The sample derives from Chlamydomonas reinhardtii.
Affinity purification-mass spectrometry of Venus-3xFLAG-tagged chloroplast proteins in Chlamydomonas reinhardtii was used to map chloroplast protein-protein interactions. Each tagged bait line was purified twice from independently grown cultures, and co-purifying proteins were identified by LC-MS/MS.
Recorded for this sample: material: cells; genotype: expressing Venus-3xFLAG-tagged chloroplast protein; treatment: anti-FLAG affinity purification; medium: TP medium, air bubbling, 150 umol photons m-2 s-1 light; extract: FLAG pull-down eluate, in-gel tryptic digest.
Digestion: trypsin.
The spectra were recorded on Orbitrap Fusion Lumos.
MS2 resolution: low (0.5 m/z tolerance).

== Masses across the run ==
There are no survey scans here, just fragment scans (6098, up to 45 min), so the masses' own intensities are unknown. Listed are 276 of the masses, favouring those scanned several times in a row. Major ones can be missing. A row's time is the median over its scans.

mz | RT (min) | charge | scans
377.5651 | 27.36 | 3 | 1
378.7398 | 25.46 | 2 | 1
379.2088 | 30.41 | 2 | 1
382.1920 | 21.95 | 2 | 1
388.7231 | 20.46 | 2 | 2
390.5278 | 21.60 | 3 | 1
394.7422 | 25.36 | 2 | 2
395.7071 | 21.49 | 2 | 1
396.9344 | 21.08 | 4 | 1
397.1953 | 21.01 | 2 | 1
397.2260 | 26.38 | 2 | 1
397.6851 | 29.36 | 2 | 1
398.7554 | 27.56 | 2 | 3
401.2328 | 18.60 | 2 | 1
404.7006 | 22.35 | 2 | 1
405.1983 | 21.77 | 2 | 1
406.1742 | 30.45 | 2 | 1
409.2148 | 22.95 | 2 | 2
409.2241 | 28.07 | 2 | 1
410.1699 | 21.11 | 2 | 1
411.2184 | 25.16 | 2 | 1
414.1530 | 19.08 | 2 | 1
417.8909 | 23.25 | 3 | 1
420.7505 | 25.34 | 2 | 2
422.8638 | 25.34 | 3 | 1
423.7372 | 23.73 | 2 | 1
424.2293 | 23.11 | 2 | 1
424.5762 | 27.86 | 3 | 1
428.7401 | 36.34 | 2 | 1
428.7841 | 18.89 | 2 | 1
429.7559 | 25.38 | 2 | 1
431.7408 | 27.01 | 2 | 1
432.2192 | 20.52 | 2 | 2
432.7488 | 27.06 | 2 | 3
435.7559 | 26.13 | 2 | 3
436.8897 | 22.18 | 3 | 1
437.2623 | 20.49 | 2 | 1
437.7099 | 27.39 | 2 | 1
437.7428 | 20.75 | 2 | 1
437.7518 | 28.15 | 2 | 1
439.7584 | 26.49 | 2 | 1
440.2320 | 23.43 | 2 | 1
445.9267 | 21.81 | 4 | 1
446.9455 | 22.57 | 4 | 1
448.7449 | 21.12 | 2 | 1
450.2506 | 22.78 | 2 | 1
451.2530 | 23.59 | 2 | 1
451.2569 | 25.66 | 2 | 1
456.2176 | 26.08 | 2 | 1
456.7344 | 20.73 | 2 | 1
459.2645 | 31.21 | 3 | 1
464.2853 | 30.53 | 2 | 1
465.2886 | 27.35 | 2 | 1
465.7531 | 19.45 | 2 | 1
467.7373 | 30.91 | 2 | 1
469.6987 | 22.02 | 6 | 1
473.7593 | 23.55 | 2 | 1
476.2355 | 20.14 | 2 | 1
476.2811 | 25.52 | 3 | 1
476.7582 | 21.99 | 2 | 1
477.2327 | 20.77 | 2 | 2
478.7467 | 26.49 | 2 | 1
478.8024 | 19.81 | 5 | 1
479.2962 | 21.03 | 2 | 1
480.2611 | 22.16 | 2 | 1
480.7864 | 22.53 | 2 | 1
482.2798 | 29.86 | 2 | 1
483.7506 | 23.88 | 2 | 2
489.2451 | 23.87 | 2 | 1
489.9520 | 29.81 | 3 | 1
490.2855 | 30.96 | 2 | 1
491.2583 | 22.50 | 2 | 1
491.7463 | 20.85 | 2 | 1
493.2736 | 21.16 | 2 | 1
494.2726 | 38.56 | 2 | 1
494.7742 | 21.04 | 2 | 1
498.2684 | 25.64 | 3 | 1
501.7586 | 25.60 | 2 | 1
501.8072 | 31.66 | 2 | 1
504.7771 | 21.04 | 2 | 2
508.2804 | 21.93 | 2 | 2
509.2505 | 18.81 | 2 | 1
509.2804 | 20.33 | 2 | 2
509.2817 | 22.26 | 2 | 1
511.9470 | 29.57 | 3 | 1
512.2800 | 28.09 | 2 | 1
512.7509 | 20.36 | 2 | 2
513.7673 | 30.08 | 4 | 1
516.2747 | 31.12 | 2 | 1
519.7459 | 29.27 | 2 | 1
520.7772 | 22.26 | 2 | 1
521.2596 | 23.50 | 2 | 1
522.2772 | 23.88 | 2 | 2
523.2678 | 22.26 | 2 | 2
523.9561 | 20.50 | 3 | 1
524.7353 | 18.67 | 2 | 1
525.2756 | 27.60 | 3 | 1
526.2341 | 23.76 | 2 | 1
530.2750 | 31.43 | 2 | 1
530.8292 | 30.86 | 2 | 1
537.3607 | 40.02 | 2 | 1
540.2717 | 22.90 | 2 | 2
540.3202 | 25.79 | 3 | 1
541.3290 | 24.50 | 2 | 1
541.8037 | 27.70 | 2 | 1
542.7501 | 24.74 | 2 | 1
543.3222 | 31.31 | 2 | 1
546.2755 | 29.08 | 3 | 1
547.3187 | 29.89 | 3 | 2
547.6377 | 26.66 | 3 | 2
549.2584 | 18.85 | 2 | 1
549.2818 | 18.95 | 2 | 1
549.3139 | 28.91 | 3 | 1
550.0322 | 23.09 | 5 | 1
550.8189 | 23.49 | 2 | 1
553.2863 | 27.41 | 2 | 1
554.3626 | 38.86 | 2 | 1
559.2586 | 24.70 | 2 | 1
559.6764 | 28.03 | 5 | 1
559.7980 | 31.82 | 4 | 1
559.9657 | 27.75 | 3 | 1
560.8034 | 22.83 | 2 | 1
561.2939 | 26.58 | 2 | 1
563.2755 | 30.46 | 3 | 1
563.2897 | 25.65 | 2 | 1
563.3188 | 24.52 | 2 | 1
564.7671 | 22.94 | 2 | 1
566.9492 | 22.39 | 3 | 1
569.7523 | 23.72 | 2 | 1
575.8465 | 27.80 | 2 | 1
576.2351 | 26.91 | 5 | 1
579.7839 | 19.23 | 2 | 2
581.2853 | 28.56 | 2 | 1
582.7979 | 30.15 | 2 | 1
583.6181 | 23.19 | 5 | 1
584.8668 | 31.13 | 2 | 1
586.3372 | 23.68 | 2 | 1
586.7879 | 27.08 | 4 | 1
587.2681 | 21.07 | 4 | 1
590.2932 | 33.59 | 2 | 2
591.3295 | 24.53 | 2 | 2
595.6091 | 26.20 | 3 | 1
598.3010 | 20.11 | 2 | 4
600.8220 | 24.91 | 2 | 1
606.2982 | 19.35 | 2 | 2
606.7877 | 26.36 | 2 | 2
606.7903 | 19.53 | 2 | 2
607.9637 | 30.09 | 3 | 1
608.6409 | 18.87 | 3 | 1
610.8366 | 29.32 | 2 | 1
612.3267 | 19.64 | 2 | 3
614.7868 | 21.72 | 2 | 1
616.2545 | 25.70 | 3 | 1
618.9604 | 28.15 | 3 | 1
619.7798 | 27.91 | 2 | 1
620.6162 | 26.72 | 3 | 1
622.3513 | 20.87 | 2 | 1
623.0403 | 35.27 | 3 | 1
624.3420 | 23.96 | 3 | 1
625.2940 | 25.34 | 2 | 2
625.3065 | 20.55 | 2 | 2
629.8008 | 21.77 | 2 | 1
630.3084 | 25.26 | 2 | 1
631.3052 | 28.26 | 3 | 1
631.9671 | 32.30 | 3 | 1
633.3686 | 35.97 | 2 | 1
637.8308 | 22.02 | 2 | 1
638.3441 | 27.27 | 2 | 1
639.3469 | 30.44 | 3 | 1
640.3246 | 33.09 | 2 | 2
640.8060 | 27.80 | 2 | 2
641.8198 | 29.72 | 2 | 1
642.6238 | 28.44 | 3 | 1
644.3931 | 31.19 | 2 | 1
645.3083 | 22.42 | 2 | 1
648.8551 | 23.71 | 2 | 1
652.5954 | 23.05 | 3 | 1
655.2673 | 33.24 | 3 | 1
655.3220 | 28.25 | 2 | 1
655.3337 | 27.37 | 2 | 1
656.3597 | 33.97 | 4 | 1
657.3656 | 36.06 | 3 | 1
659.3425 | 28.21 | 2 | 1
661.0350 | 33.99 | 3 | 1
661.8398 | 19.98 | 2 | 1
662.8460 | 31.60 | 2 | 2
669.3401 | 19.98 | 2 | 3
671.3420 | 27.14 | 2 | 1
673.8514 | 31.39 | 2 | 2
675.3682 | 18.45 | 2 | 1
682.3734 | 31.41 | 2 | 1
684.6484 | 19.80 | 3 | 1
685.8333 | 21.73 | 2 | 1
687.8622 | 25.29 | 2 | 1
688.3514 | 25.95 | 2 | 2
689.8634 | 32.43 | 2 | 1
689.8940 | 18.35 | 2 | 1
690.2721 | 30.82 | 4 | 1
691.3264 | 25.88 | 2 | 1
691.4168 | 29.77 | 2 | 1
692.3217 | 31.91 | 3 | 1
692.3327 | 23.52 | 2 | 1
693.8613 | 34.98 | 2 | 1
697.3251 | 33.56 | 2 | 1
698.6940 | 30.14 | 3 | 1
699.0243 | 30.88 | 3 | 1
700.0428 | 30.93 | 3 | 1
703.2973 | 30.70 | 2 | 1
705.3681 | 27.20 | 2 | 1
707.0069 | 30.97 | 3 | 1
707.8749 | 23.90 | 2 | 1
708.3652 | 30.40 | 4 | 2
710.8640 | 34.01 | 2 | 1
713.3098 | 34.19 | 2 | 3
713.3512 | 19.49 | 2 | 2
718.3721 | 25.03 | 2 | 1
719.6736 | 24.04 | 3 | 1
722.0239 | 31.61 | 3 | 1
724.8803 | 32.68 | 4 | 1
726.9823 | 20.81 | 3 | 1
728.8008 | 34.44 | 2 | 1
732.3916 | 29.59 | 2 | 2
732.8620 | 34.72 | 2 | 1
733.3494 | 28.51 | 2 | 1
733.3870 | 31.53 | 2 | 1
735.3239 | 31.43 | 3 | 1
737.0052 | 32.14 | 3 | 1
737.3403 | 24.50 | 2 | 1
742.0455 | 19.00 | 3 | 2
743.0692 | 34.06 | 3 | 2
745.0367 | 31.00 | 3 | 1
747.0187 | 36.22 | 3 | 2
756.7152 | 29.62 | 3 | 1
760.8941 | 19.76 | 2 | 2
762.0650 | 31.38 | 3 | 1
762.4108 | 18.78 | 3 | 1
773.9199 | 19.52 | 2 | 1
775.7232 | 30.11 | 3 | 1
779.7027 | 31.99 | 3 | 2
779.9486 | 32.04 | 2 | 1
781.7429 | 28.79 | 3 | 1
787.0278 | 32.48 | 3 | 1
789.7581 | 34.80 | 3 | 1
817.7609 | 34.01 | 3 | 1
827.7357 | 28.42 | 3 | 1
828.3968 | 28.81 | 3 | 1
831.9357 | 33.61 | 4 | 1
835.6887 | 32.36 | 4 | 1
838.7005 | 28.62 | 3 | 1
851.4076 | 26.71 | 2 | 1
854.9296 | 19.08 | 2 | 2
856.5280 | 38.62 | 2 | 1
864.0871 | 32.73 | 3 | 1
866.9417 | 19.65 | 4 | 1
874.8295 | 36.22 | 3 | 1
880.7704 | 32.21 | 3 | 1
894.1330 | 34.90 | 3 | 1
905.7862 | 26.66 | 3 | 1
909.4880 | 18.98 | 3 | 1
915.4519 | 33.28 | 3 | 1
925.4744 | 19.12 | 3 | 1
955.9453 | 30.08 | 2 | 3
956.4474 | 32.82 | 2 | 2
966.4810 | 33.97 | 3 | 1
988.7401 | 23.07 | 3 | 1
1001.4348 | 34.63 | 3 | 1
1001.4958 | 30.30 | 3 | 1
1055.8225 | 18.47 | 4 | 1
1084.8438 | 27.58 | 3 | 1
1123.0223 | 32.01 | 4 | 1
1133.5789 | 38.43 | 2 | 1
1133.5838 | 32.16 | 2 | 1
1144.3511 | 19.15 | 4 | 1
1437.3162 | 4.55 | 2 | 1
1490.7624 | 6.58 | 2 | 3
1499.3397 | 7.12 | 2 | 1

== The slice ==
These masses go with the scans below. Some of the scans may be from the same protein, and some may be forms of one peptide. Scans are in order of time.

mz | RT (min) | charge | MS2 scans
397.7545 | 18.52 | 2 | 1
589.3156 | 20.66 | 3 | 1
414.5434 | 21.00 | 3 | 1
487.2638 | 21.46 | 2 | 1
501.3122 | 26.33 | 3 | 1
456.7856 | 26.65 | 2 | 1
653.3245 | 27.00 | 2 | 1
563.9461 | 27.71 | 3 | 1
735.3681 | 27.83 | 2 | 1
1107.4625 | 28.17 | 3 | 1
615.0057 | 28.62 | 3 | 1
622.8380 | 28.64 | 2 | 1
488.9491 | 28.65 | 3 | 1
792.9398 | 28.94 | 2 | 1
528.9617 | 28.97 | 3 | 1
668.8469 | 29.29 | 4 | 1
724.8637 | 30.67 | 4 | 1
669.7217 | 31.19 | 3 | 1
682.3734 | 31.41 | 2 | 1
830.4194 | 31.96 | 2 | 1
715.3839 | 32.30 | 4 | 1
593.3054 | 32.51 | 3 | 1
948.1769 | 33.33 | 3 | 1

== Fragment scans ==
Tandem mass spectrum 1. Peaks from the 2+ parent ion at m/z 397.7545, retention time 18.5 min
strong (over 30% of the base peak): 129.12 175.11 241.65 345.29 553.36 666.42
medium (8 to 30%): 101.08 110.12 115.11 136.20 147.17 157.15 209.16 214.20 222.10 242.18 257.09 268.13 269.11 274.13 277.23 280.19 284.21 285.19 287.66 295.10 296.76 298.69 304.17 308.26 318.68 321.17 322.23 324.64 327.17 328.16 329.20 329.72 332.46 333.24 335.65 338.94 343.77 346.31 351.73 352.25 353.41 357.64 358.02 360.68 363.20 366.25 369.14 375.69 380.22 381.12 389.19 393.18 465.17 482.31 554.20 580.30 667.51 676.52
Rank 1: KLAHAVR
Est. probability: 99%
From: SAP domain-containing protein (CHLRE_15g635650v5, A0A0M5MUP5)
Matched peaks: 553.36 y5, 666.42 y6, 241.65 y4++, 175.11 y1, 345.29 y3, 482.31 y4, 110.12 H immonium, 667.51 y6 iso1, 554.20 y5 iso1, 101.08 a1, 274.13 y2, 214.20 a2, 157.15 y1-H2O, 242.18 b2

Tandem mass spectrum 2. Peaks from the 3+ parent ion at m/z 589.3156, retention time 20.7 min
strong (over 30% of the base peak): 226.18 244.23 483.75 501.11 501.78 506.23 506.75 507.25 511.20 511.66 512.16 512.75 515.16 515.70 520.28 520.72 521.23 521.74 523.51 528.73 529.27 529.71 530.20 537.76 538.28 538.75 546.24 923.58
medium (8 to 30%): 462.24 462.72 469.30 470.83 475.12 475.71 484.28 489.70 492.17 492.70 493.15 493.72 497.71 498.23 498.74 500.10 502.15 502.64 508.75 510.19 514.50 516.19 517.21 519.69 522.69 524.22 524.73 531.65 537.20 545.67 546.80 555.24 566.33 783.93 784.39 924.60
Rank 1: AKEEAADKPVEEPKPK
Est. probability: 90%
From: RCC1-like domain-containing protein (CHLRE_12g498450v5, A8JGJ7)
Matched peaks: 520.72 b10++, 529.27 b5, 923.58 y8, 226.18 y2-H2O, 244.23 y2, 783.93 y14++, 469.30 y4, 924.60 y8 iso1, 470.83 b9++

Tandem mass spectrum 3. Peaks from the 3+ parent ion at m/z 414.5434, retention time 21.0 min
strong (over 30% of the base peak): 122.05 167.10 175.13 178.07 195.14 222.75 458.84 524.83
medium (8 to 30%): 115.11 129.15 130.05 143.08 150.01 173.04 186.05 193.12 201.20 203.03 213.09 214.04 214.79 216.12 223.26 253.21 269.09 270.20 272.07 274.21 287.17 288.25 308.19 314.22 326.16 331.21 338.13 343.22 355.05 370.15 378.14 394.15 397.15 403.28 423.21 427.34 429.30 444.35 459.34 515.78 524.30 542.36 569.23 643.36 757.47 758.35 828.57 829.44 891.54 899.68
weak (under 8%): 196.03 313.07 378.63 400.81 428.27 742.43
Rank 1: GHMAANTDIRR
Est. probability: 99%
From: Acetyl-coenzyme A synthetase (CHLRE_07g353450v5, A8JFR9)
Matched peaks: 222.75 y3++, 195.14 b2, 175.13 y1, 167.10 a2, 458.84 y8++, 542.36 y4-NH3, 397.15 b4, 326.16 b3, 423.21 y7++, 314.22 y2-NH3, 331.21 y2, 524.30 y9++, 427.34 y3-NH3, 308.19 b3-H2O, 444.35 y3, 378.63 y6-H2O++, 313.07 y2-H2O

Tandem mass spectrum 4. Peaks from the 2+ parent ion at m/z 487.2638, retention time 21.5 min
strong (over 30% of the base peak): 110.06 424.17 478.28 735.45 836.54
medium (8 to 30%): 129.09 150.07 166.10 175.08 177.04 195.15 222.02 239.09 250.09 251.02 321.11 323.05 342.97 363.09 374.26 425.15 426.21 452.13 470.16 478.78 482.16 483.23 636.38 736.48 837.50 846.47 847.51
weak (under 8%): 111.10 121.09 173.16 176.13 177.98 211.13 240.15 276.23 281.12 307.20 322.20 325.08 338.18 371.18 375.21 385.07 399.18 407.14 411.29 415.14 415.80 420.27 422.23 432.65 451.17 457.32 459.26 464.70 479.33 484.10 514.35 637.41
Rank 1: HTVFDAKR
Est. probability: 70%
From: Heat shock 70 kDa protein (HSP70, P25840), if the peptide is right
Matched peaks: 836.54 y7, 478.28 prec-H2O++, 735.45 y6, 239.09 b2, 374.26 y3, 837.50 y7 iso1, 636.38 y5, 175.08 y1, 736.48 y6 iso1, 637.41 y5 iso1, 375.21 y3 iso1, 211.13 a2, 338.18 b3, 457.32 a4

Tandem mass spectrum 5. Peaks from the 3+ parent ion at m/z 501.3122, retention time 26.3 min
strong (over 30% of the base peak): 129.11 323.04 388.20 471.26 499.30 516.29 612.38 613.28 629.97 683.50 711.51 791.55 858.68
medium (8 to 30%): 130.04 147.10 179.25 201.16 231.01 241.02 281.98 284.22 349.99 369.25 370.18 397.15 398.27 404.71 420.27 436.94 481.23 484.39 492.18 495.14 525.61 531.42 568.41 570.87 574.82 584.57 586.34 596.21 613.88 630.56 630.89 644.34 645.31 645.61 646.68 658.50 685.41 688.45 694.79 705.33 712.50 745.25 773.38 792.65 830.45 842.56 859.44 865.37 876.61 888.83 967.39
Rank 1: RLQTLVFKQGLAK
Est. probability: 99%
From: Uncharacterized protein (CHLRE_08g359750v5, A8JGF8)
Matched peaks: 499.30 b4, 612.38 b5, 711.51 b6, 129.11 a1 or y1-H2O, 323.04 y6++, 516.29 y5, 858.68 b7, 791.55 y7, 388.20 y4, 481.23 b4-H2O, 147.10 y1, 792.65 y7 iso1, 586.34 b10++, 644.34 y6, 398.27 b3, 712.50 b6 iso1, 370.18 a3 or y4-H2O, 201.16 y2-NH3

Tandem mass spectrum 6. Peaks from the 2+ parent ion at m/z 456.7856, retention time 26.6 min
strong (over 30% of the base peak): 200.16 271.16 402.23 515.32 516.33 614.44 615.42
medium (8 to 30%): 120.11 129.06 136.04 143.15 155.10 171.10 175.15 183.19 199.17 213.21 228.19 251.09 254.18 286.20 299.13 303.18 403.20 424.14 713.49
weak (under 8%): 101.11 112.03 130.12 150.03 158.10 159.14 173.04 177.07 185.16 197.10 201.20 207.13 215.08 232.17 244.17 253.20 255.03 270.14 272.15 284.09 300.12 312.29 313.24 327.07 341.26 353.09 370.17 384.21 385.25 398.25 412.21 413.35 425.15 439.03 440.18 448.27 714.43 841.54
Rank 1: AGAVVLVAGR
Est. probability: 99%
From: SAP domain-containing protein (CHLRE_15g635650v5, A0A0M5MUP5)
Matched peaks: 614.44 y6, 515.32 y5, 200.16 b3, 615.42 y6 iso1, 402.23 y4, 516.33 y5 iso1, 271.16 a4, 129.06 b2, 299.13 b4, 303.18 y3, 713.49 y7, 175.15 y1, 403.20 y4 iso1, 286.20 y3-NH3, 158.10 y1-NH3, 101.11 a2, 714.43 y7 iso1, 215.08 y2-NH3, 232.17 y2, 385.25 y4-NH3, 398.25 b5, 384.21 y4-H2O, 841.54 y9

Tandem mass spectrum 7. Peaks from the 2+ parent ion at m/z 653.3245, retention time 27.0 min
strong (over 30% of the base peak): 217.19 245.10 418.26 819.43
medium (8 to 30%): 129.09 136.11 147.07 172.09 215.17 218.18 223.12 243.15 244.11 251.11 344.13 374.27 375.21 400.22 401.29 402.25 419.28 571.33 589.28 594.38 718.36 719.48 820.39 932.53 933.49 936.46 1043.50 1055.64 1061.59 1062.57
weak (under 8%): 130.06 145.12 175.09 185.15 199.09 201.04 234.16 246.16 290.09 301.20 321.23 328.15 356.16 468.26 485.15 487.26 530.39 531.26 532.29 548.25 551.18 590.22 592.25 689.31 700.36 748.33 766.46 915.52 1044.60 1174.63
Rank 1: MLELTEGNPSSK
Est. probability: 99%
From: DNA-directed RNA polymerase subunit beta N-terminal section (rpoB1, Q8HTL6)
Matched peaks: 217.19 a2, 418.26 y4, 819.43 y8, 245.10 b2, 589.28 y6, 1061.59 y10, 932.53 y9, 374.27 b3, 718.36 y7, 820.39 y8 iso1, 129.09 y1-H2O, 933.49 y9 iso1, 419.28 y4 iso1, 1062.57 y10 iso1, 401.29 y4-NH3 or y8-H2O++, 719.48 y7 iso1, 375.21 b3 iso1, 400.22 y4-H2O, 147.07 y1, 1043.50 y10-H2O, 571.33 y6-H2O or b5-NH3, 590.22 y6 iso1, 532.29 y5, 689.31 a6, 1174.63 y11, 531.26 y10++, 356.16 b3-H2O, 321.23 y3, 915.52 y9-NH3, 487.26 b4, 234.16 y2

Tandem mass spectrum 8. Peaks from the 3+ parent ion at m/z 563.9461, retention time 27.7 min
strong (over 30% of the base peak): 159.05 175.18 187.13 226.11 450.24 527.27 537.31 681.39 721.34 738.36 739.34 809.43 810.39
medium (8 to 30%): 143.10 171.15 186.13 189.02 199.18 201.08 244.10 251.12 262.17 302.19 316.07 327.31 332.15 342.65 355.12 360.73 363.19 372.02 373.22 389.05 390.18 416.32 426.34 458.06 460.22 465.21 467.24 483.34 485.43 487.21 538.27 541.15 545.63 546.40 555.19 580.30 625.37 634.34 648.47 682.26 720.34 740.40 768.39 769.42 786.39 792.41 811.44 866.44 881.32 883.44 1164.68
Rank 1: MGLPQPSGIAGGSSSSTR
Est. probability: 99%
From: SAP domain-containing protein (CHLRE_15g635650v5, A0A0M5MUP5)
Matched peaks: 738.36 y8, 809.43 y9, 226.11 y4++, 537.31 y5, 721.34 y8-NH3, 810.39 y9 iso1, 527.27 b5, 450.24 y4, 739.34 y8 iso1, 175.18 y1, 681.39 y7, 768.39 b8, 538.27 y5 iso1, 302.19 b3, 769.42 b8 iso1, 189.02 b2, 720.34 y8-H2O, 363.19 y3, 792.41 y9-NH3, 682.26 y7 iso1

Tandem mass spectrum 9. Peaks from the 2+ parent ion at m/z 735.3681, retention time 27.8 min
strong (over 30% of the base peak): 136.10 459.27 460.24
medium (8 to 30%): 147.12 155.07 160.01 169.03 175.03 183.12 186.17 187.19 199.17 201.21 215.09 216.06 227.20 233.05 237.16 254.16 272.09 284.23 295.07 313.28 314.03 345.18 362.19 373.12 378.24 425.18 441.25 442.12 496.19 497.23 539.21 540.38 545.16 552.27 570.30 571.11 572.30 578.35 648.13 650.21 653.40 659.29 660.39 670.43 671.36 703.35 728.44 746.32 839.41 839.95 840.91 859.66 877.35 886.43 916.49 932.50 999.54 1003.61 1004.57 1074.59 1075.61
Rank 1: MTYASGLSSLPSQK
Est. probability: 99%
From: DNA-directed RNA polymerase subunit beta N-terminal section (rpoB1, Q8HTL6)
Matched peaks: 459.27 y4, 136.10 Y immonium, 460.24 y4 iso1, 215.09 b2-H2O, 746.32 y7, 1003.61 y10, 378.24 b3-H2O, 572.30 y5, 441.25 y4-H2O, 1004.57 y10 iso1, 659.29 y6, 859.66 y8, 362.19 y3, 345.18 y3-NH3, 1074.59 y11, 233.05 b2, 147.12 y1, 916.49 y9

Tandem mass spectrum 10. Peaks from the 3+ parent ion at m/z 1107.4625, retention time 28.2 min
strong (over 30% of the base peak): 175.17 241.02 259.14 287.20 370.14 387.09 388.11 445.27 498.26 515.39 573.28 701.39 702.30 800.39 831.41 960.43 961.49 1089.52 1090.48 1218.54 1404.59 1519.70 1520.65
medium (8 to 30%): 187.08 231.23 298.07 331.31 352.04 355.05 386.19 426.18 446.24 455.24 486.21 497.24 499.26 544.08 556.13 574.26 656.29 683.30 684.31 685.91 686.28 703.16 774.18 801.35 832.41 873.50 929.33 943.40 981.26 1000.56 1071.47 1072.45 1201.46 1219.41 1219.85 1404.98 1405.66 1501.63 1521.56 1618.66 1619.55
Rank 1: SGAVAEGEVEAGEEEEEVDGEEEEEEQGGGVR
Est. probability: 99%
From: SAP domain-containing protein (CHLRE_15g635650v5, A0A0M5MUP5)
Matched peaks: 445.27 y5, 1089.52 y10, 702.30 y7, 573.28 y6, 831.41 y8, 1519.70 y14, 1218.54 y11, 960.43 y9, 388.11 y4, 701.39 b8, 1404.59 y13, 1520.65 y14 iso1, 800.39 b9, 961.49 y9 iso1, 175.17 y1, 287.20 y6++ or a4, 1090.48 y10 iso1, 370.14 y4-H2O, 515.39 b6, 574.26 y6 iso1, 832.41 y8 iso1, 1219.41 y11 iso1, 703.16 y7 iso1, 684.31 y7-H2O or b8-NH3, 331.31 y3, 1000.56 b11, 929.33 b10, 1071.47 y10-H2O, 497.24 b6-H2O, 801.35 b9 iso1, 1618.66 y15, 943.40 y9-NH3, 683.30 b8-H2O, 446.24 y5 iso1, 1201.46 y11-NH3, 1501.63 y14-H2O, 386.19 b5, 1619.55 y15 iso1

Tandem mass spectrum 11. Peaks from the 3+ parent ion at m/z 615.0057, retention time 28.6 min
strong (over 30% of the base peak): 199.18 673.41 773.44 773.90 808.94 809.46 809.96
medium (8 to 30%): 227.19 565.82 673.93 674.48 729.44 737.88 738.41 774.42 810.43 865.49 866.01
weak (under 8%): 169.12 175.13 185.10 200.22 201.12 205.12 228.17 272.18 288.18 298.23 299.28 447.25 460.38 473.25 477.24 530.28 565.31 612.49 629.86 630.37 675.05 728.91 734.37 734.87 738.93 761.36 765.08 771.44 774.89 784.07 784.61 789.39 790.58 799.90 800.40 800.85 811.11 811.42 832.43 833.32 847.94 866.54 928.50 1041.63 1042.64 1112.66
Rank 1: LLAAESEALRAQLGGSTR
Est. probability: 99%
From: SAP domain-containing protein (CHLRE_15g635650v5, A0A0M5MUP5)
Matched peaks: 808.94 y16++, 199.18 a2, 673.41 y13++, 773.90 y15++, 227.19 b2, 737.88 y14++, 865.49 y17++, 565.82 y11++, 298.23 b3, 175.13 y1, 629.86 y12++, 789.39 y8, 473.25 y9++, 477.24 y5, 790.58 y8 iso1, 771.44 y8-H2O, 784.61 b16++

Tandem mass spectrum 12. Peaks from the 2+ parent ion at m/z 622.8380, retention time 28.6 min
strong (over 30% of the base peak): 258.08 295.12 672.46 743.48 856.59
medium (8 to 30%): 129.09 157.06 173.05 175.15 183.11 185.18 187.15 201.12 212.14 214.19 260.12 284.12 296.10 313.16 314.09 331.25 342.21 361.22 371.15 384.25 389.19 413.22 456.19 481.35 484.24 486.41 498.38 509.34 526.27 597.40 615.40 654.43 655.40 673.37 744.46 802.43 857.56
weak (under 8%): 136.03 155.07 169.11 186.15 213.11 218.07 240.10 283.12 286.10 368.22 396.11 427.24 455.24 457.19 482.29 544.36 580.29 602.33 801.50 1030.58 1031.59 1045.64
Rank 1: EAGMIAGANVLAK
Est. probability: 99%
From: SAP domain-containing protein (CHLRE_15g635650v5, A0A0M5MUP5)
Matched peaks: 743.48 y8, 258.08 b3, 672.46 y7, 856.59 y9, 183.11 b2-H2O, 744.46 y8 iso1, 654.43 y7-H2O, 331.25 y3, 173.05 a2, 413.22 y4-NH3, 371.15 b4-H2O, 389.19 b4, 361.22 a4, 673.37 y7 iso1, 857.56 y9 iso1, 129.09 y1-H2O, 201.12 b2, 615.40 y6, 484.24 b5-H2O, 597.40 y6-H2O, 602.33 a7, 218.07 y2, 544.36 y5, 240.10 b3-H2O

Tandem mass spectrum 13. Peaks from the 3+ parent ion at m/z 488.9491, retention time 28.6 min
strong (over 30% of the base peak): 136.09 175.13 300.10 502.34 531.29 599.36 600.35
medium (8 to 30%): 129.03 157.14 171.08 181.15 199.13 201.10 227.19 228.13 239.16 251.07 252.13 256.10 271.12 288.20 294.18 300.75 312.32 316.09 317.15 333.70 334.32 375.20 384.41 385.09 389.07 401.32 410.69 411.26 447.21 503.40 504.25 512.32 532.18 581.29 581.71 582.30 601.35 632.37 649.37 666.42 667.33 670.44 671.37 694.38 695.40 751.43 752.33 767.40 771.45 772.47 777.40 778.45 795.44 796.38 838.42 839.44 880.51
Rank 1: VRQFYTAPTLLR
Est. probability: 99%
From: Acetyl-coenzyme A synthetase (CHLRE_07g353450v5, A8JFR9)
Matched peaks: 599.36 y5, 136.09 Y immonium, 502.34 y4, 300.10 y5++, 175.13 y1, 531.29 b4, 777.40 b6-H2O, 401.32 y3, 795.44 b6, 670.44 y6, 694.38 b5, 288.20 y2, 532.18 b4 iso1, 771.45 y7, 695.40 b5 iso1, 256.10 b2, 796.38 b6 iso1, 157.14 y1-H2O, 239.16 b2-NH3, 671.37 y6 iso1, 666.42 a5

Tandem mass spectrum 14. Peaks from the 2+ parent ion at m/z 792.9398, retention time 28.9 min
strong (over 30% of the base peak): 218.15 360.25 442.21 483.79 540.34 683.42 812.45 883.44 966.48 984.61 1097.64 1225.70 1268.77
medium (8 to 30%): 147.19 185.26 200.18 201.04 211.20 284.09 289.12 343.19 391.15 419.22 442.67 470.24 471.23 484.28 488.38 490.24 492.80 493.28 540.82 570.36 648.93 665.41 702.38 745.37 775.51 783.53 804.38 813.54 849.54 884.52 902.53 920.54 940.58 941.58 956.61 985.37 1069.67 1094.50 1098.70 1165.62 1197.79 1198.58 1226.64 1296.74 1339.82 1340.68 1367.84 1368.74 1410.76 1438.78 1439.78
Rank 1: ARAEAALEATLQAAAK
Est. probability: 99%
From: SAP domain-containing protein (CHLRE_15g635650v5, A0A0M5MUP5)
Matched peaks: 1097.64 b11, 218.15 y2, 812.45 b8, 360.25 y4, 984.61 b10, 1225.70 b12, 883.44 b9, 683.42 b7, 442.21 b9++, 966.48 b10-H2O, 147.19 y1, 1098.70 b11 iso1, 648.93 b13++, 343.19 y4-NH3, 492.80 b10++, 1226.64 b12 iso1, 1069.67 y11-NH3 or a11, 813.54 b8 iso1, 289.12 y3, 1438.78 b15, 471.23 a5 or y5-NH3, 1439.78 b15 iso1, 1296.74 b13, 570.36 b6, 665.41 b7-H2O, 211.20 b2-NH3, 200.18 a2 or y2-H2O, 902.53 y9, 488.38 y5, 1367.84 b14, 470.24 y5-H2O, 702.38 y7, 1410.76 a15

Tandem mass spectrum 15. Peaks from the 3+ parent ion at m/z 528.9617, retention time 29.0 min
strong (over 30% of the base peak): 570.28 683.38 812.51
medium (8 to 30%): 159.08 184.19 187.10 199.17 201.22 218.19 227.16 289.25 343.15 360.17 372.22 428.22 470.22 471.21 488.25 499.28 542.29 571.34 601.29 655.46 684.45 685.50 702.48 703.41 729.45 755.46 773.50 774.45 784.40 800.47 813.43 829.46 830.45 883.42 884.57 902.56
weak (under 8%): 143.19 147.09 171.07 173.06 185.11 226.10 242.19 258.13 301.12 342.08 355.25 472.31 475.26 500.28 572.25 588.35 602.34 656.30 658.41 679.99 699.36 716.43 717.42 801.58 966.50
The same neutral mass as scan 14, at another charge and at about the same time. The peaks in common include that scan's b9, y1, y2, y3, y4, y5, y7 and y9.
Rank 1: ARAEAALEATLQAAAK
Est. probability: 99%
From: SAP domain-containing protein (CHLRE_15g635650v5, A0A0M5MUP5)
Matched peaks: 570.28 b6, 683.38 b7, 812.51 b8, 488.25 y5, 702.48 y7, 542.29 a6, 773.50 y8, 571.34 b6 iso1, 601.29 y6, 360.17 y4, 499.28 b5, 703.41 y7 iso1, 902.56 y9, 218.19 y2, 813.43 b8 iso1, 289.25 y3, 755.46 y8-H2O, 774.45 y8 iso1, 428.22 b4, 883.42 b9, 602.34 y6 iso1, 301.12 y6++, 147.09 y1, 966.50 b10-H2O

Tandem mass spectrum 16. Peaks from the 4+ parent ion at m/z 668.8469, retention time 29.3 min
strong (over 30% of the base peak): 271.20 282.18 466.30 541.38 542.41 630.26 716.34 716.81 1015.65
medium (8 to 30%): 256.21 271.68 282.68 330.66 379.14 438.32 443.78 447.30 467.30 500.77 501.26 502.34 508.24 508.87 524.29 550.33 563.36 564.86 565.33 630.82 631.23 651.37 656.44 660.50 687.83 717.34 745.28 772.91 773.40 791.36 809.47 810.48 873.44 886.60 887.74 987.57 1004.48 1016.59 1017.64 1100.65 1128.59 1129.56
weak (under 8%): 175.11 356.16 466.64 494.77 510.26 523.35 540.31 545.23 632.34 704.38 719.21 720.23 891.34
Rank 1: VRPLPPPEELLGDGSDGTADDPRIR
Est. probability: 99%
From: SAP domain-containing protein (CHLRE_15g635650v5, A0A0M5MUP5)
Matched peaks: 541.38 y4, 716.34 y14++, 1015.65 b9, 282.18 b5++, 542.41 y4 iso1, 271.20 y4++ or y2-NH3, 466.30 b4, 630.26 y12++, 772.91 y15++, 1016.59 b9 iso1, 886.60 b8, 508.24 b9++, 500.77 y9++, 563.36 b5, 564.86 b10++, 687.83 y13++, 443.78 b8++, 656.44 y5, 987.57 a9, 330.66 b6++, 887.74 b8 iso1, 1128.59 b10, 438.32 a4, 1100.65 a10, 256.21 b2, 660.50 b6, 704.38 y20+++, 175.11 y1, 523.35 y4-H2O

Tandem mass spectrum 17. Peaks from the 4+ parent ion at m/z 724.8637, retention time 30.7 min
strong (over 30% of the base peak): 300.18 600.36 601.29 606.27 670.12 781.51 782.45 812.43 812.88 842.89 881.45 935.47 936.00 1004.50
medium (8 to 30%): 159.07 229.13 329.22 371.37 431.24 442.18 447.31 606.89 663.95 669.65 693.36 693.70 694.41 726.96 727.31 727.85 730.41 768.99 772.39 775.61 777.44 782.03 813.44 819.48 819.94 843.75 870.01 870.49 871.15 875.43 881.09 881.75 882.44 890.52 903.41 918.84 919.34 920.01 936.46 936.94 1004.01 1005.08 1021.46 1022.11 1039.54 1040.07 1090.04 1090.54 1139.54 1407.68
Rank 1: AALDALYTAHMDSPLDAATRPDPAAVSR
Est. probability: 99%
From: SAP domain-containing protein (CHLRE_15g635650v5, A0A0M5MUP5)
Matched peaks: 600.36 y6, 781.51 y22+++, 935.47 y18++, 601.29 y6 iso1, 670.12 y19+++, 842.89 y24+++, 606.27 y12++, 812.43 y8, 881.45 y25+++, 812.88 y16++, 870.01 y17++ or b17-H2O++, 1004.01 y19++, 1039.54 y20++, 663.95 y13++ or y19-H2O+++, 1090.04 y21++, 768.99 y15++, 890.52 b9, 442.18 b5, 727.31 y21+++, 693.70 y20+++, 819.48 b8, 371.37 b4

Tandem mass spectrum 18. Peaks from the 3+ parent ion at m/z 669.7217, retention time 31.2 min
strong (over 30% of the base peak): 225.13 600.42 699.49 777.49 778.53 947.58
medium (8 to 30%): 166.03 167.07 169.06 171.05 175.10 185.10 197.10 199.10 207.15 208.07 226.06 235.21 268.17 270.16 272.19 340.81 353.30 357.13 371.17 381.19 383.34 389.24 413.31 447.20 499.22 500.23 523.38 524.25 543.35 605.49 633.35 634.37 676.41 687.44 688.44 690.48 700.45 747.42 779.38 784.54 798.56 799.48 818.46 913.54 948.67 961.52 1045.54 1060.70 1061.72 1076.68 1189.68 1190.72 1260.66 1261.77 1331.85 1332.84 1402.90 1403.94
Rank 1: SHPAVLAAAELGLPHAALLR
Est. probability: 99%
From: SAP domain-containing protein (CHLRE_15g635650v5, A0A0M5MUP5)
Matched peaks: 777.49 y7, 225.13 b2, 947.58 y9, 778.53 y7 iso1, 389.24 y7++, 948.67 y9 iso1, 1331.85 y13, 676.41 b7, 747.42 b8, 340.81 y6++, 175.10 y1, 197.10 a2 or b4++, 1060.70 y10 or b11, 1260.66 y12, 543.35 y5, 272.19 y5++, 207.15 b2-H2O, 818.46 b9, 1261.77 y12 iso1, 1189.68 y11, 1402.90 y14, 1332.84 y13 iso1, 605.49 b6, 1403.94 y14 iso1, 383.34 y3-H2O, 270.16 y2-H2O

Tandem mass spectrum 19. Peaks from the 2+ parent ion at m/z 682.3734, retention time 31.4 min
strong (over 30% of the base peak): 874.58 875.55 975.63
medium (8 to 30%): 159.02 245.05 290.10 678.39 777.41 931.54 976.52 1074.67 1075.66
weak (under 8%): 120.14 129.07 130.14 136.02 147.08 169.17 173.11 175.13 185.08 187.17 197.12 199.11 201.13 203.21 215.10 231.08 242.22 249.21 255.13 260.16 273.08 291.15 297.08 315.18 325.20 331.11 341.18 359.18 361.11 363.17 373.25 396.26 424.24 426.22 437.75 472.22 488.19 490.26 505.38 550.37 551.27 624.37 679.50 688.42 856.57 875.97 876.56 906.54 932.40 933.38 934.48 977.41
Rank 1: TGMVTPVQVYLR
Est. probability: 99%
From: SAP domain-containing protein (CHLRE_15g635650v5, A0A0M5MUP5)
Matched peaks: 874.58 y7, 975.63 y8, 875.55 y7 iso1, 290.10 b3, 976.52 y8 iso1, 1074.67 y9, 1075.66 y9 iso1, 159.02 b2, 678.39 y5, 777.41 y6, 437.75 y7++, 550.37 y4, 361.11 a4, 175.13 y1, 490.26 b5, 679.50 y5 iso1, 136.02 Y immonium, 472.22 b5-H2O

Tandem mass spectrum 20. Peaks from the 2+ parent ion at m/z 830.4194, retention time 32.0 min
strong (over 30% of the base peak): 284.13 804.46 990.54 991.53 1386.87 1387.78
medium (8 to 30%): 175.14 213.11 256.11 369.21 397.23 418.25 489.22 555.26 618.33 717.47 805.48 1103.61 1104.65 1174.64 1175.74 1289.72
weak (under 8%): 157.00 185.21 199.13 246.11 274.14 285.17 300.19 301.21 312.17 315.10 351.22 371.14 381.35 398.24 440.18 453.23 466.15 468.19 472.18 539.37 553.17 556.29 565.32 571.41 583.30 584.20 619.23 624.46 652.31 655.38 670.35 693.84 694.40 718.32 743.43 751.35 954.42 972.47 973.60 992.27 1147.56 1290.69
Rank 1: SSVPDALWSVEATAAR
Est. probability: 99%
From: SAP domain-containing protein (CHLRE_15g635650v5, A0A0M5MUP5)
Matched peaks: 990.54 y9, 804.46 y8, 1386.87 y13, 991.53 y9 iso1, 1387.78 y13 iso1, 1103.61 y10, 805.48 y8 iso1, 717.47 y7, 618.33 y6, 1289.72 y12, 1174.64 y11, 256.11 b3-H2O, 489.22 y5, 175.14 b2 or y1, 1104.65 y10 iso1, 1175.74 y11 iso1, 418.25 y4, 973.60 y9-NH3, 1290.69 y12 iso1, 539.37 b6-H2O, 157.00 b2-H2O, 619.23 y6 iso1, 743.43 y14++, 274.14 b3, 718.32 y7 iso1, 670.35 b7, 693.84 y13++, 300.19 y3-NH3, 371.14 b4, 468.19 b5-H2O, 472.18 y5-NH3, 972.47 y9-H2O, 652.31 b7-H2O

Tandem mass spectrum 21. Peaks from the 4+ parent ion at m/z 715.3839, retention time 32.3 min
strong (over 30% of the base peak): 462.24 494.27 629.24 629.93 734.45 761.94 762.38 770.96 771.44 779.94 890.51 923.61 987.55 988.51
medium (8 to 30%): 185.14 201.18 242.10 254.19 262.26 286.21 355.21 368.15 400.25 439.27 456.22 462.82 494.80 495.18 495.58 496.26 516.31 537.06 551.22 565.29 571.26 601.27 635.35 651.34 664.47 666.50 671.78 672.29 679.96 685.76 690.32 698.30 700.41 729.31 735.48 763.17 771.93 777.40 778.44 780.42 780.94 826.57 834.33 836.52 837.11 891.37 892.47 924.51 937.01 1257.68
Rank 1: KIASGEEKELGDISTLAEPGVVDM[+15.9949]LIK
Est. probability: 90%
From: Acetyl-coenzyme A synthetase (CHLRE_07g353450v5, A8JFR9)
Matched peaks: 494.27 y9++, 987.55 y9, 890.51 y8, 629.24 b12++, 770.96 b15-H2O++, 734.45 y6, 988.51 y9 iso1, 779.94 b15++, 635.35 y5, 685.76 b13++, 729.31 b14++, 735.48 y6 iso1, 400.25 b4, 698.30 b7-NH3, 891.37 y8 iso1, 836.52 b16++, 439.27 b5-H2O, 242.10 b2, 1257.68 b12, 355.21 y3-H2O

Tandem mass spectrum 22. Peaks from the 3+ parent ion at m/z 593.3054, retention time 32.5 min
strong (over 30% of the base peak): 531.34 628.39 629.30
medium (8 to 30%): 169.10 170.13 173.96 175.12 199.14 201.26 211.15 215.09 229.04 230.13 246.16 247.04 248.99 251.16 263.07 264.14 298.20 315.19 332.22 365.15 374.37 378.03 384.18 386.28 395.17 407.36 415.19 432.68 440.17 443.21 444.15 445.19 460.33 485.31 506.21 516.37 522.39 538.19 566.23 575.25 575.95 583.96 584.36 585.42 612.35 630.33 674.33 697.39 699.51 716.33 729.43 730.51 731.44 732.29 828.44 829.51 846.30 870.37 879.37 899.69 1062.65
Rank 1: MDMQPIYAVTPATLAR
Est. probability: 99%
From: SAP domain-containing protein (CHLRE_15g635650v5, A0A0M5MUP5)
Matched peaks: 628.39 y6, 629.30 y6 iso1, 531.34 y5, 460.33 y4, 729.43 y7, 716.33 b6, 247.04 b2, 879.37 b7, 516.37 b9-H2O++, 506.21 b4, 1062.65 y10, 828.44 y8, 229.04 b2-H2O or y2-NH3, 246.16 y2, 175.12 y1, 378.03 b3, 575.95 b10++

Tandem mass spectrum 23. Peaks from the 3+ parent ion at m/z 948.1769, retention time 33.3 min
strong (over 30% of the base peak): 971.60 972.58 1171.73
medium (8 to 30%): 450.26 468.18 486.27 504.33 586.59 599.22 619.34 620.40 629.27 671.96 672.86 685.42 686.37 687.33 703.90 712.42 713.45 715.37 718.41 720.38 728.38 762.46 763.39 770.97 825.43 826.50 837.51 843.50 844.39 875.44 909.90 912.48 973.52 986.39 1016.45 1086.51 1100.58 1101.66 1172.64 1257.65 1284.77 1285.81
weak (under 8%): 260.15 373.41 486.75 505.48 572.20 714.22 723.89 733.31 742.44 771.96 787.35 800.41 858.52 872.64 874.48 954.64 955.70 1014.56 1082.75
Against scan 21, the neutral mass is about 16.00 Da lighter. Recurring here: that scan's b12 and b12++. Moved by the same mass: that scan's y5 to 619.34, y6 to 718.41, y8 to 874.48, y9 to 971.60.
Rank 1: KIASGEEKELGDISTLAEPGVVDMLIK
Est. probability: 99%
From: Acetyl-coenzyme A synthetase (CHLRE_07g353450v5, A8JFR9)
Matched peaks: 971.60 y9, 1171.73 y11, 1172.64 y11 iso1, 1257.65 b12, 1100.58 y10, 504.33 y4, 720.38 b14-H2O++, 770.97 b15-H2O++, 718.41 y6, 629.27 b12++, 844.39 y24+++, 825.43 b8-H2O, 619.34 y5, 843.50 b8, 715.37 b7, 1284.77 y12, 1285.81 y12 iso1, 874.48 y8, 1082.75 y10-H2O, 800.41 y7-NH3, 260.15 y2, 373.41 y3

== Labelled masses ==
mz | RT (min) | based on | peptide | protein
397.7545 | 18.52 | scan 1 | KLAHAVR | SAP domain-containing protein (A0A0M5MUP5)
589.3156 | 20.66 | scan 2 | AKEEAADKPVEEPKPK | RCC1-like domain-containing protein (A8JGJ7)
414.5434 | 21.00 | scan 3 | GHMAANTDIRR | Acetyl-coenzyme A synthetase (A8JFR9)
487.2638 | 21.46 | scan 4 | HTVFDAKR (uncertain) | HSP70, if the peptide is right
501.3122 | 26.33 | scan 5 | RLQTLVFKQGLAK | Uncharacterized protein (A8JGF8)
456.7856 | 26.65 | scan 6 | AGAVVLVAGR | SAP domain-containing protein (A0A0M5MUP5)
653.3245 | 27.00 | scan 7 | MLELTEGNPSSK | rpoB1
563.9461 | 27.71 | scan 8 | MGLPQPSGIAGGSSSSTR | SAP domain-containing protein (A0A0M5MUP5)
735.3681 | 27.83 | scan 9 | MTYASGLSSLPSQK | rpoB1
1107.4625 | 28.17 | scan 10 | SGAVAEGEVEAGEEEEEVDGEEEEEEQGGGVR | SAP domain-containing protein (A0A0M5MUP5)
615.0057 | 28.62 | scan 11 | LLAAESEALRAQLGGSTR | SAP domain-containing protein (A0A0M5MUP5)
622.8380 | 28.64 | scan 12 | EAGMIAGANVLAK | SAP domain-containing protein (A0A0M5MUP5)
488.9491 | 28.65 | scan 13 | VRQFYTAPTLLR | Acetyl-coenzyme A synthetase (A8JFR9)
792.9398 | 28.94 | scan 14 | ARAEAALEATLQAAAK | SAP domain-containing protein (A0A0M5MUP5)
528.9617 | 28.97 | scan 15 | ARAEAALEATLQAAAK | SAP domain-containing protein (A0A0M5MUP5)
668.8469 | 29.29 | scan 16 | VRPLPPPEELLGDGSDGTADDPRIR | SAP domain-containing protein (A0A0M5MUP5)
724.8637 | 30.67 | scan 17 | AALDALYTAHMDSPLDAATRPDPAAVSR | SAP domain-containing protein (A0A0M5MUP5)
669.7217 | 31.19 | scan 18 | SHPAVLAAAELGLPHAALLR | SAP domain-containing protein (A0A0M5MUP5)
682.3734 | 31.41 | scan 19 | TGMVTPVQVYLR | SAP domain-containing protein (A0A0M5MUP5)
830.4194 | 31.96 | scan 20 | SSVPDALWSVEATAAR | SAP domain-containing protein (A0A0M5MUP5)
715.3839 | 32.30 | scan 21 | KIASGEEKELGDISTLAEPGVVDM[+15.9949]LIK | Acetyl-coenzyme A synthetase (A8JFR9)
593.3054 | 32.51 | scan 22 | MDMQPIYAVTPATLAR | SAP domain-containing protein (A0A0M5MUP5)
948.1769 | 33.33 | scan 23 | KIASGEEKELGDISTLAEPGVVDMLIK | Acetyl-coenzyme A synthetase (A8JFR9)

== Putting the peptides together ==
- Scans 1, 6, 8, 10, 11, 12, 14, 15, 16, 17, 18, 19, 20 and 22: 13 peptides of SAP domain-containing protein (CHLRE_15g635650v5, A0A0M5MUP5). These scans cover residues 316-333, 362-377, 648-675, 1168-1174, 1295-1314, 1521-1545, 1619-1630, 1774-1791, 1799-1830, 2030-2042, 2114-2145 and 2211-2220 of its 2794 residues.
- Scans 3, 13, 21 and 23: 3 peptides of Acetyl-coenzyme A synthetase (CHLRE_07g353450v5, A8JFR9). These scans cover residues 62-72, 368-379 and 637-663 of its 667 residues.
- Scans 7 and 9: 2 peptides of DNA-directed RNA polymerase subunit beta N-terminal section (rpoB1, Q8HTL6). These scans cover residues 374-385 and 533-546 of its 822 residues.